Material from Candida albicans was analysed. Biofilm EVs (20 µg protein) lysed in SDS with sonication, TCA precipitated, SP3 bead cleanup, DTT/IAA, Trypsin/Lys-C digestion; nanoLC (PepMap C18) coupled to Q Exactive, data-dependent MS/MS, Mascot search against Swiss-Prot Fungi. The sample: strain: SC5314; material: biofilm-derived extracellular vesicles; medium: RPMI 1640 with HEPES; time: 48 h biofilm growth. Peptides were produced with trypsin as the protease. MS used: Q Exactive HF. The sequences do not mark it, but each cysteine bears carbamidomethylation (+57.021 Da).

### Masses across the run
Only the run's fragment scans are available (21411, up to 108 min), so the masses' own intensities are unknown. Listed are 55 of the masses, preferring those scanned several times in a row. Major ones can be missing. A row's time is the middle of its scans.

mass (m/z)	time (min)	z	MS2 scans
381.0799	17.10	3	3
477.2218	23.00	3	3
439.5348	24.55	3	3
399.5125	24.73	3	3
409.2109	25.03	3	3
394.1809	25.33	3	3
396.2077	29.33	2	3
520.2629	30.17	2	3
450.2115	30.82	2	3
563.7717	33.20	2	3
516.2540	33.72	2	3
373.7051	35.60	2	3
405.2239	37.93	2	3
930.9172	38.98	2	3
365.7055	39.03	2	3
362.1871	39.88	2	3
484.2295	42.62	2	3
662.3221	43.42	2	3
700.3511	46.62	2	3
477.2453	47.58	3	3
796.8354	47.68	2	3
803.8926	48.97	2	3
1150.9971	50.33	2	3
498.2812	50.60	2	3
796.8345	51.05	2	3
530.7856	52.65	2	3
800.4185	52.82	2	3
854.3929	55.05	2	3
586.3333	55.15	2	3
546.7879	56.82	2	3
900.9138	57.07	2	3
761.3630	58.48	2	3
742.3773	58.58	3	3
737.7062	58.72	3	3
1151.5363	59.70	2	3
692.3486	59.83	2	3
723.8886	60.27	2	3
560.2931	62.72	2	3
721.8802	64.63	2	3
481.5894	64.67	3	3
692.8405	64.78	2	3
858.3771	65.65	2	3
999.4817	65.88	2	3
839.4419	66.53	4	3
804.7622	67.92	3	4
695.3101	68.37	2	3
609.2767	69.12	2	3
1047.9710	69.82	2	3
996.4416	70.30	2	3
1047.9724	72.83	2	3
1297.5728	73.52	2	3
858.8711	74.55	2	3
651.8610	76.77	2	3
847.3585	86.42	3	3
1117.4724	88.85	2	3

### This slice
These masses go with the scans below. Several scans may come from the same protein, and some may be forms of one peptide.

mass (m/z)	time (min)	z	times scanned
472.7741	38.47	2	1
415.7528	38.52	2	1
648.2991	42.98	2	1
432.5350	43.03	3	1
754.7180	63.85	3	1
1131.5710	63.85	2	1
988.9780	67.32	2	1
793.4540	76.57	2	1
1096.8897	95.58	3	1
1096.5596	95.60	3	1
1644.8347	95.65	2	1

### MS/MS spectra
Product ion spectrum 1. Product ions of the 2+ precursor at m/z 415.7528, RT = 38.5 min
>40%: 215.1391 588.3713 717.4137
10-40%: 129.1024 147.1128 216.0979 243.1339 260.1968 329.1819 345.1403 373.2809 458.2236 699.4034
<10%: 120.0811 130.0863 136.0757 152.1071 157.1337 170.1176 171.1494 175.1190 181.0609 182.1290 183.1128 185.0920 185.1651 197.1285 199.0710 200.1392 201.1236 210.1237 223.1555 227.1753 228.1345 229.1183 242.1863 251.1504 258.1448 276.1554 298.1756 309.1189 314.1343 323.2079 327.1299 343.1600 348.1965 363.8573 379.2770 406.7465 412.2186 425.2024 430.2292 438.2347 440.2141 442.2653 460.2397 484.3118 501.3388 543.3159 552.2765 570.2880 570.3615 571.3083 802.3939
Best candidate: LESQILK
Match probability: 99%
Lower-ranked matches: -
Protein: Glutamate decarboxylase (GAD1, A0A1D8PF79)
Peak annotations:
| m/z | ion |
|---|---|
| 129.1024 | y1-H2O |
| 130.0863 | y1-NH3 |
| 147.1128 | y1 |
| 215.1391 | a2 |
| 216.0979 | int SQ |
| 227.1753 | int IL |
| 242.1863 | y2-H2O |
| 243.1339 | b2 |
| 260.1968 | y2 |
| 327.1299 | int ESQ-H2O |
| 329.1819 | int SQI |
| 345.1403 | int ESQ |
| 373.2809 | y3 |
| 406.7465 | p-H2O 2+ |
| 430.2292 | a4 |
| 440.2141 | b4-H2O |
| 442.2653 | int SQIL |
| 458.2236 | b4 |
| 484.3118 | y4-NH3 |
| 501.3388 | y4 |
| 543.3159 | a5 |
| 570.3615 | y5-H2O |
| 571.3083 | b5 |
| 588.3713 | y5 |
| 699.4034 | y6-H2O |
| 717.4137 | y6 |

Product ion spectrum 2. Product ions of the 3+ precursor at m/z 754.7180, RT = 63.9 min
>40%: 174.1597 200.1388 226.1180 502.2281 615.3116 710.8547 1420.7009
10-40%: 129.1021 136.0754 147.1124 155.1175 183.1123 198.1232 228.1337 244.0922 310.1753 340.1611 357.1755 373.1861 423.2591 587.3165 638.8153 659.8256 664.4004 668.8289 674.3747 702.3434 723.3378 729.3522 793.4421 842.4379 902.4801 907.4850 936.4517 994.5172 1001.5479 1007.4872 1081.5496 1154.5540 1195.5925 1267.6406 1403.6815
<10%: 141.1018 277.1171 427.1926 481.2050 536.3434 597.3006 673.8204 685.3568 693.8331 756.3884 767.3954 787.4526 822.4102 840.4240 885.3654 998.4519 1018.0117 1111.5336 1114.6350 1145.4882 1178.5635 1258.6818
Best candidate: NIPQFEIPQNSSNEQLIYK
Match probability: 99%
Lower-ranked matches: -
Protein: Glutamate decarboxylase (GAD1, A0A1D8PF79)
Peak annotations:
| m/z | ion |
|---|---|
| 129.1021 | y1-H2O |
| 136.0754 | Imm-Y |
| 147.1124 | y1 |
| 198.1232 | int PQ-CO |
| 200.1388 | a2 |
| 226.1180 | int PQ |
| 228.1337 | b2 |
| 244.0922 | int NE |
| 277.1171 | int FE |
| 310.1753 | y2 |
| 340.1611 | int PQN |
| 373.1861 | int PQF |
| 423.2591 | y3 |
| 427.1926 | int PQNS |
| 502.2281 | int PQFE |
| 536.3434 | y4 |
| 615.3116 | int PQFEI |
| 664.4004 | y5 |
| 702.3434 | y12-NH3 2+ |
| 710.8547 | y12 2+ |
| 729.3522 | b6 |
| 767.3954 | y13 2+ |
| 793.4421 | y6 |
| 842.4379 | b7 |
| 907.4850 | y7 |
| 994.5172 | y8 |
| 1018.0117 | y17 2+ |
| 1081.5496 | y9 |
| 1178.5635 | y10-NH3 |
| 1195.5925 | y10 |
| 1403.6815 | y12-NH3 |
| 1420.7009 | y12 |

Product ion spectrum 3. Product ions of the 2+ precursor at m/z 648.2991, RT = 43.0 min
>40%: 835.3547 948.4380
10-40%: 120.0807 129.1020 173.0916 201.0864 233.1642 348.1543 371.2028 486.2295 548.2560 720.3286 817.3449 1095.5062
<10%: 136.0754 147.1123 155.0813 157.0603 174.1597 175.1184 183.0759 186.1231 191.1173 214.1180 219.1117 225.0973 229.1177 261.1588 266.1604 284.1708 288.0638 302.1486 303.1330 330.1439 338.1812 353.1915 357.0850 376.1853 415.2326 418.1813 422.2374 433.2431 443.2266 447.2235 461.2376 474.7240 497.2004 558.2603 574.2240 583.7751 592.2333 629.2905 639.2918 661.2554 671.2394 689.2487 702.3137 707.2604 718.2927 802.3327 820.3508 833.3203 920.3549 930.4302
Best candidate: EAFIDAYDSHK
Match probability: 99%
Lower-ranked matches: -
Protein: Glutamate decarboxylase (GAD1, A0A1D8PF79)
Peak annotations:
| m/z | ion |
|---|---|
| 120.0807 | Imm-F |
| 129.1020 | y1-H2O |
| 136.0754 | Imm-Y |
| 147.1123 | y1 |
| 173.0916 | a2 |
| 183.0759 | b2-H2O |
| 191.1173 | int AF-CO |
| 201.0864 | b2 |
| 219.1117 | int AF |
| 225.0973 | int SH |
| 229.1177 | int ID |
| 233.1642 | int FI-CO |
| 261.1588 | int FI |
| 266.1604 | y2-H2O |
| 284.1708 | y2 |
| 330.1439 | b3-H2O |
| 348.1543 | b3 |
| 353.1915 | y3-H2O |
| 371.2028 | y3 |
| 376.1853 | int FID |
| 418.1813 | y7 2+ |
| 433.2431 | a4 |
| 443.2266 | b4-H2O |
| 447.2235 | int AFID |
| 461.2376 | b4 |
| 474.7240 | y8 2+ |
| 486.2295 | y4 |
| 548.2560 | y9 2+ |
| 583.7751 | y10 2+ |
| 629.2905 | b6-H2O |
| 639.2918 | p-H2O 2+ |
| 702.3137 | y6-H2O |
| 720.3286 | y6 |
| 817.3449 | y7-H2O |
| 835.3547 | y7 |
| 930.4302 | y8-H2O |
| 948.4380 | y8 |
| 1095.5062 | y9 |

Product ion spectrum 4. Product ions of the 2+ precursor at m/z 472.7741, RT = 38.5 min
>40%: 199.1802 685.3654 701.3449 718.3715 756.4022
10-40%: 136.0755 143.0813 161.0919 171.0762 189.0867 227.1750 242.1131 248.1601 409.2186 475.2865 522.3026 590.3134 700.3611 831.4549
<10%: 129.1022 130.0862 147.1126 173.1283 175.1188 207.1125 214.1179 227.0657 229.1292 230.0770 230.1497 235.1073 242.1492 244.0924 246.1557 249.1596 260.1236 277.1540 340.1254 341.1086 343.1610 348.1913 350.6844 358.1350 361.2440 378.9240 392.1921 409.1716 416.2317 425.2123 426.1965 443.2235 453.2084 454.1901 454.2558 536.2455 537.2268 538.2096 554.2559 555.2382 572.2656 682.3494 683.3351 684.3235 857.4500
Best candidate: LIQDNLTK
Match probability: 99%
Lower-ranked matches: -
Protein: Glutamate decarboxylase (GAD1, A0A1D8PF79)
Peak annotations:
| m/z | ion |
|---|---|
| 129.1022 | y1-H2O |
| 130.0862 | y1-NH3 |
| 147.1126 | y1 |
| 199.1802 | a2 |
| 227.1750 | b2 |
| 230.0770 | int DN |
| 230.1497 | y2-H2O |
| 242.1492 | int IQ |
| 244.0924 | int QD |
| 248.1601 | y2 |
| 343.1610 | int DNL |
| 350.6844 | y6-H2O 2+ |
| 358.1350 | int QDN |
| 361.2440 | y3 |
| 416.2317 | y7 2+ |
| 475.2865 | y4 |
| 590.3134 | y5 |
| 700.3611 | y6-H2O |
| 701.3449 | y6-NH3 |
| 718.3715 | y6 |
| 831.4549 | y7 |
Probably co-isolated: STAYLYAR, 2+, precursor 472.75. Ions: y1 175.1188, b2 189.0867, y2 246.1557, b3 260.1236, y3 409.2186, y4 522.3026, y5 685.3654, y6 756.4022, y7 857.4500

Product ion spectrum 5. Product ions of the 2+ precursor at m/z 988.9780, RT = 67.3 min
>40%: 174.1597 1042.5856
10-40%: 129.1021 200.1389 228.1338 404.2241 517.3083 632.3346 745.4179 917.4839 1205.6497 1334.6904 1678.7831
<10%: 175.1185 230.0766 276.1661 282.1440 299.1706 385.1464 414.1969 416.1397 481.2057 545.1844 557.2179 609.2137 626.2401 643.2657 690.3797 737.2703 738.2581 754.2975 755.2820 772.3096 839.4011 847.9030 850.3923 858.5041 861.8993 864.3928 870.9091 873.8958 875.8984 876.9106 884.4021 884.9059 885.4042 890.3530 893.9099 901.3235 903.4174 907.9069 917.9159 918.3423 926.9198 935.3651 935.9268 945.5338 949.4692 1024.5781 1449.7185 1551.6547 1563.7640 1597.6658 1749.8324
Best candidate: NLADNDEYPSLIDIQTR
Match probability: 99%
Lower-ranked matches: -
Protein: Glutamate decarboxylase (GAD1, A0A1D8PF79)
Peak annotations:
| m/z | ion |
|---|---|
| 175.1185 | y1 |
| 200.1389 | a2 |
| 228.1338 | b2 |
| 230.0766 | int DN |
| 276.1661 | y2 |
| 282.1440 | b3-NH3 |
| 299.1706 | b3 |
| 404.2241 | y3 |
| 414.1969 | b4 |
| 416.1397 | int ADND |
| 517.3083 | y4 |
| 626.2401 | b6-NH3 |
| 632.3346 | y5 |
| 643.2657 | b6 |
| 745.4179 | y6 |
| 754.2975 | b7-H2O |
| 755.2820 | b7-NH3 |
| 772.3096 | b7 |
| 858.5041 | y7 |
| 918.3423 | b8-NH3 |
| 935.3651 | b8 |
| 945.5338 | y8 |
| 1024.5781 | y9-H2O |
| 1042.5856 | y9 |
| 1205.6497 | y10 |
| 1334.6904 | y11 |
| 1449.7185 | y12 |
| 1563.7640 | y13 |
| 1678.7831 | y14 |
| 1749.8324 | y15 |

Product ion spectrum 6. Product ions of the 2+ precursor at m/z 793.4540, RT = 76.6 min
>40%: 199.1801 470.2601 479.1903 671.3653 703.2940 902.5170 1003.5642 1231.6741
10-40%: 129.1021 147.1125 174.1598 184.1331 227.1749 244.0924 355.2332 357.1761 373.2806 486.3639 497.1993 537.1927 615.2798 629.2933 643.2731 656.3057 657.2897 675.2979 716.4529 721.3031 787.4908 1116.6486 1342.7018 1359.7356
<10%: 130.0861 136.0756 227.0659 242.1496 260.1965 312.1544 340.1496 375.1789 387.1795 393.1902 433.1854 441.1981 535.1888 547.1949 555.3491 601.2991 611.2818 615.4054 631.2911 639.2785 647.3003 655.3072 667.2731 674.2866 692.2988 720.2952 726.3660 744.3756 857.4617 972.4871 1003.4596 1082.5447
Best candidate: LIQDITDATELLIK
Match probability: 99%
Lower-ranked matches: -
Protein: a variant or close relative of Glutamate decarboxylase (GAD1, A0A1D8PF79)
Peak annotations:
| m/z | ion |
|---|---|
| 129.1021 | y1-H2O |
| 130.0861 | y1-NH3 |
| 147.1125 | y1 |
| 199.1801 | a2 |
| 227.1749 | b2 |
| 242.1496 | int IQ |
| 244.0924 | int QD |
| 260.1965 | y2 |
| 355.2332 | b3 |
| 357.1761 | int IQD |
| 373.2806 | y3 |
| 470.2601 | b4 |
| 486.3639 | y4 |
| 615.4054 | y5 |
| 671.3653 | y12-H2O 2+ |
| 716.4529 | y6 |
| 787.4908 | y7 |
| 902.5170 | y8 |
| 1003.5642 | y9 |
| 1116.6486 | y10 |
| 1231.6741 | y11 |
| 1342.7018 | y12-NH3 |
| 1359.7356 | y12 |

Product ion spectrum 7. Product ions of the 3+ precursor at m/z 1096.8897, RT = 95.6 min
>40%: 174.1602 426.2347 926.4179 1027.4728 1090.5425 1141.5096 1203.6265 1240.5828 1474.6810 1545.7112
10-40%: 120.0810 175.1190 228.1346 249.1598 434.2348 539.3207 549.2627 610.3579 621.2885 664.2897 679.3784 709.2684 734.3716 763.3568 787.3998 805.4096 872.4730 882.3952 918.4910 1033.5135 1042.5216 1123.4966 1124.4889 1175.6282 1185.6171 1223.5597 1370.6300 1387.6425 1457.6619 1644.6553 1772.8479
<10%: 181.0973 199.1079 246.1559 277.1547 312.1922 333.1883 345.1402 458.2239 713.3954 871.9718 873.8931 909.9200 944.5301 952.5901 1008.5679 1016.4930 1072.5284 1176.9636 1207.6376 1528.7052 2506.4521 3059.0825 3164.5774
Best candidate: YLSQELALDGIPTLNLASFVNTYVDDTSAR picked at isotope +2
Match probability: 99%
Lower-ranked matches: -
Protein: Glutamate decarboxylase (GAD1, A0A1D8PF79)
Peak annotations:
| m/z | ion |
|---|---|
| 120.0810 | Imm-F |
| 175.1190 | y1 |
| 181.0973 | int PT-H2O |
| 199.1079 | int PT |
| 228.1346 | int LN |
| 246.1559 | y2 |
| 249.1598 | a2 |
| 277.1547 | b2 |
| 312.1922 | int IPT |
| 333.1883 | y3 |
| 345.1402 | int SQE |
| 426.2347 | int PTLN |
| 434.2348 | y4 |
| 458.2239 | int LSQE |
| 539.3207 | int PTLNL |
| 549.2627 | y5 |
| 610.3579 | int PTLNLA |
| 621.2885 | b5 |
| 664.2897 | y6 |
| 734.3716 | b6 |
| 763.3568 | y7 |
| 787.3998 | b7-H2O |
| 805.4096 | b7 |
| 918.4910 | b8 |
| 926.4179 | y8 |
| 1016.4930 | b9-NH3 |
| 1027.4728 | y9 |
| 1033.5135 | b9 |
| 1042.5216 | y19 2+ |
| 1072.5284 | b10-H2O |
| 1090.5425 | b10 |
| 1123.4966 | y10-H2O |
| 1124.4889 | y10-NH3 |
| 1141.5096 | y10 |
| 1175.6282 | a11 |
| 1185.6171 | b11-H2O |
| 1203.6265 | b11 |
| 1223.5597 | y11-NH3 |
| 1240.5828 | y11 |
| 1370.6300 | y12-NH3 |
| 1387.6425 | y12 |
| 1457.6619 | y13-NH3 |
| 1474.6810 | y13 |
| 1528.7052 | y14-NH3 |
| 1545.7112 | y14 |
| 1772.8479 | y16 |

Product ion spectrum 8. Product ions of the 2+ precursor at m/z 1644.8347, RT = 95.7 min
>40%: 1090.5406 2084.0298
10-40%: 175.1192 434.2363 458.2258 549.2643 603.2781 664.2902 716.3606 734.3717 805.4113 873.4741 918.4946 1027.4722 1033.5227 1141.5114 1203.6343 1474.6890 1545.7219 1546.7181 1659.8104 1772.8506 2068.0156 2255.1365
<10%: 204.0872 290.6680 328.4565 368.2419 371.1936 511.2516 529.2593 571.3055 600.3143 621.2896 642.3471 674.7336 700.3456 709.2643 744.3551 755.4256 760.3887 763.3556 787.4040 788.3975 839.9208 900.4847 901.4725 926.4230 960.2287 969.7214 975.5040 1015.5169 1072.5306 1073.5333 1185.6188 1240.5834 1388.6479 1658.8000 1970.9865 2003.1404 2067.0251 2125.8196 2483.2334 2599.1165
Best candidate: YLSQELALDGIPTLNLASFVNTYVDDTSAR picked at isotope +2
Match probability: 99%
Lower-ranked matches: -
Protein: Glutamate decarboxylase (GAD1, A0A1D8PF79)
Peak annotations:
| m/z | ion |
|---|---|
| 175.1192 | y1 |
| 371.1936 | int QEL |
| 434.2363 | y4 |
| 458.2258 | int LSQE |
| 549.2643 | y5 |
| 603.2781 | b5-H2O |
| 621.2896 | b5 |
| 664.2902 | y6 |
| 716.3606 | b6-H2O |
| 734.3717 | b6 |
| 763.3556 | y7 |
| 787.4040 | b7-H2O |
| 805.4113 | b7 |
| 900.4847 | b8-H2O |
| 901.4725 | b8-NH3 |
| 918.4946 | b8 |
| 926.4230 | y8 |
| 1015.5169 | b9-H2O |
| 1027.4722 | y9 |
| 1033.5227 | b9 |
| 1072.5306 | b10-H2O |
| 1073.5333 | b10-H2O isotope |
| 1090.5406 | b10 |
| 1141.5114 | y10 |
| 1185.6188 | b11-H2O |
| 1203.6343 | b11 |
| 1240.5834 | y11 |
| 1474.6890 | y13 |
| 1545.7219 | y14 |
| 1546.7181 | y14 isotope |
| 1658.8000 | y15 |
| 1659.8104 | y15 isotope |
| 1772.8506 | y16 |
| 2084.0298 | y19 |

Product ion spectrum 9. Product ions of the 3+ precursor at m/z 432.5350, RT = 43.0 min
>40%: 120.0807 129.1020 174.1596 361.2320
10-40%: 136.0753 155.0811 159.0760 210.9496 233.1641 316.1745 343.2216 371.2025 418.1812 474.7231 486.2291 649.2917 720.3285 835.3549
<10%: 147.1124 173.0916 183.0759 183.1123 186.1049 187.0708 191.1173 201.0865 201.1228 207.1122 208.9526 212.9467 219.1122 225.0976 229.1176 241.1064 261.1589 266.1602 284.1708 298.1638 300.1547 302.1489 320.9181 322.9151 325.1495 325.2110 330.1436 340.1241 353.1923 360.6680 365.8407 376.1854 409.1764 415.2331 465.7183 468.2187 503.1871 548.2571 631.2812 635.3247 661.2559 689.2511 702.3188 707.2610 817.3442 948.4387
The same neutral mass as scan 3, at another charge and at about the same time. Shared peaks include scan 3's y3, y4, y6, y7, y7 2+, y8, y8 2+ and y9 2+.
Best candidate: EAFIDAYDSHK
Match probability: 99%
Lower-ranked matches: -
Protein: Glutamate decarboxylase (GAD1, A0A1D8PF79)
Peak annotations:
| m/z | ion |
|---|---|
| 120.0807 | Imm-F |
| 129.1020 | y1-H2O |
| 136.0753 | Imm-Y |
| 147.1124 | y1 |
| 173.0916 | a2 |
| 183.0759 | b2-H2O |
| 186.1049 | y3 2+ |
| 201.0865 | b2 |
| 266.1602 | y2-H2O |
| 284.1708 | y2 |
| 300.1547 | int IDA |
| 325.1495 | y5 2+ |
| 330.1436 | b3-H2O |
| 340.1241 | int DSH |
| 353.1923 | y3-H2O |
| 360.6680 | y6 2+ |
| 365.8407 | y9 3+ |
| 371.2025 | y3 |
| 376.1854 | int FID |
| 409.1764 | y7-H2O 2+ |
| 418.1812 | y7 2+ |
| 465.7183 | y8-H2O 2+ |
| 468.2187 | y4-H2O |
| 474.7231 | y8 2+ |
| 486.2291 | y4 |
| 503.1871 | int YDSH |
| 548.2571 | y9 2+ |
| 631.2812 | y5-H2O |
| 649.2917 | y5 |
| 702.3188 | y6-H2O |
| 720.3285 | y6 |
| 817.3442 | y7-H2O |
| 835.3549 | y7 |
| 948.4387 | y8 |

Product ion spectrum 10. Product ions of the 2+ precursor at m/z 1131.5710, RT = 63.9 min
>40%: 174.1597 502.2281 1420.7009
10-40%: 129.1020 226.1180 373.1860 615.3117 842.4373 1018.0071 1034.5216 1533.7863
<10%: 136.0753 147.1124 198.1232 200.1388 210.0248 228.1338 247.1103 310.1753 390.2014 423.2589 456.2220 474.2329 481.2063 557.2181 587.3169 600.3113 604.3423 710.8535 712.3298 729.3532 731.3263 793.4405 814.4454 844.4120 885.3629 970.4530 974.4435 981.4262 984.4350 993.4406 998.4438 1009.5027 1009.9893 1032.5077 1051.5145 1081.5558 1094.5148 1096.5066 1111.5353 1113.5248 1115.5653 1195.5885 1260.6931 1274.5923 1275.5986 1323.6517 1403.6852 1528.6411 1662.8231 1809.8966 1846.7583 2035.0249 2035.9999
The same neutral mass as scan 2, in a different charge state and at about the same time. The peaks in common include scan 2's y2, y3, y6, y9, y10, y12, y12 2+ and y17 2+.
Best candidate: NIPQFEIPQNSSNEQLIYK
Match probability: 99%
Lower-ranked matches: -
Protein: Glutamate decarboxylase (GAD1, A0A1D8PF79)
Peak annotations:
| m/z | ion |
|---|---|
| 129.1020 | y1-H2O |
| 136.0753 | Imm-Y |
| 147.1124 | y1 |
| 200.1388 | a2 |
| 228.1338 | b2 |
| 310.1753 | y2 |
| 373.1860 | int PQF |
| 390.2014 | int FEI |
| 423.2589 | y3 |
| 502.2281 | int PQFE |
| 600.3113 | b5 |
| 615.3117 | int PQFEI |
| 710.8535 | y12 2+ |
| 712.3298 | b6-NH3 |
| 729.3532 | b6 |
| 793.4405 | y6 |
| 814.4454 | a7 |
| 842.4373 | b7 |
| 1009.5027 | y17-NH3 2+ |
| 1018.0071 | y17 2+ |
| 1081.5558 | y9 |
| 1195.5885 | y10 |
| 1323.6517 | y11 |
| 1403.6852 | y12-NH3 |
| 1420.7009 | y12 |
| 1533.7863 | y13 |
| 1662.8231 | y14 |
| 1809.8966 | y15 |

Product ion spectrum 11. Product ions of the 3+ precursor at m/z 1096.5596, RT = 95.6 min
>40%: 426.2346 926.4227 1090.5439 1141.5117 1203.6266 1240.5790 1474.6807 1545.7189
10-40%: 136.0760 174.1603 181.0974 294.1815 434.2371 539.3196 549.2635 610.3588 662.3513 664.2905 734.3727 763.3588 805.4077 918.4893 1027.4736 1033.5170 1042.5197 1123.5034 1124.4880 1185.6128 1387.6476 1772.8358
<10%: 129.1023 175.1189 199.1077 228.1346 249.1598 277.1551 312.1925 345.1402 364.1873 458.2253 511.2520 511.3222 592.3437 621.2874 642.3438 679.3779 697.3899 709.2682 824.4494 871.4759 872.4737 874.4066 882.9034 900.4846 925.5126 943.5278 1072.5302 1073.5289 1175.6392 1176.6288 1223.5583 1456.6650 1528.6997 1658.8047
Best candidate: YLSQELALDGIPTLNLASFVNTYVDDTSAR picked at isotope +1
Match probability: 99%
Lower-ranked matches: -
Protein: Glutamate decarboxylase (GAD1, A0A1D8PF79)
Peak annotations:
| m/z | ion |
|---|---|
| 136.0760 | Imm-Y |
| 175.1189 | y1 |
| 181.0974 | int PT-H2O |
| 199.1077 | int PT |
| 228.1346 | int LN |
| 249.1598 | a2 |
| 277.1551 | b2 |
| 294.1815 | int IPT-H2O |
| 312.1925 | int IPT |
| 345.1402 | int SQE |
| 364.1873 | b3 |
| 426.2346 | int PTLN |
| 434.2371 | y4 |
| 458.2253 | int LSQE |
| 539.3196 | int PTLNL |
| 549.2635 | y5 |
| 610.3588 | int PTLNLA |
| 621.2874 | b5 |
| 664.2905 | y6 |
| 734.3727 | b6 |
| 763.3588 | y7 |
| 805.4077 | b7 |
| 900.4846 | b8-H2O |
| 918.4893 | b8 |
| 926.4227 | y8 |
| 1027.4736 | y9 |
| 1033.5170 | b9 |
| 1042.5197 | y19 2+ |
| 1072.5302 | b10-H2O |
| 1073.5289 | b10-H2O isotope |
| 1090.5439 | b10 |
| 1123.5034 | y10-H2O |
| 1124.4880 | y10-NH3 |
| 1141.5117 | y10 |
| 1175.6392 | a11 |
| 1185.6128 | b11-H2O |
| 1203.6266 | b11 |
| 1223.5583 | y11-NH3 |
| 1240.5790 | y11 |
| 1387.6476 | y12 |
| 1456.6650 | y13-H2O |
| 1474.6807 | y13 |
| 1528.6997 | y14-NH3 |
| 1545.7189 | y14 |
| 1658.8047 | y15 |
| 1772.8358 | y16 |

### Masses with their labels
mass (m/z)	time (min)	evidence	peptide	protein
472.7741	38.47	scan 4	LIQDNLTK	GAD1
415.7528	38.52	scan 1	LESQILK	GAD1
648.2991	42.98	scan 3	EAFIDAYDSHK	GAD1
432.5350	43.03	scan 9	EAFIDAYDSHK	GAD1
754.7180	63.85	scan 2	NIPQFEIPQNSSNEQLIYK	GAD1
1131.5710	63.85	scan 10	NIPQFEIPQNSSNEQLIYK	GAD1
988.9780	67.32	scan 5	NLADNDEYPSLIDIQTR	GAD1
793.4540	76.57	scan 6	LIQDITDATELLIK	a variant or close relative of GAD1
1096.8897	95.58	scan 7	YLSQELALDGIPTLNLASFVNTYVDDTSAR picked at isotope +2	GAD1
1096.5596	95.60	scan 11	YLSQELALDGIPTLNLASFVNTYVDDTSAR picked at isotope +1	GAD1
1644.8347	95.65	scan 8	YLSQELALDGIPTLNLASFVNTYVDDTSAR picked at isotope +2	GAD1

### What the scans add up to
- Scans 1, 2, 3, 4, 5, 6, 7, 8, 9, 10 and 11: 7 peptides of Glutamate decarboxylase (GAD1, A0A1D8PF79) or of its close relatives.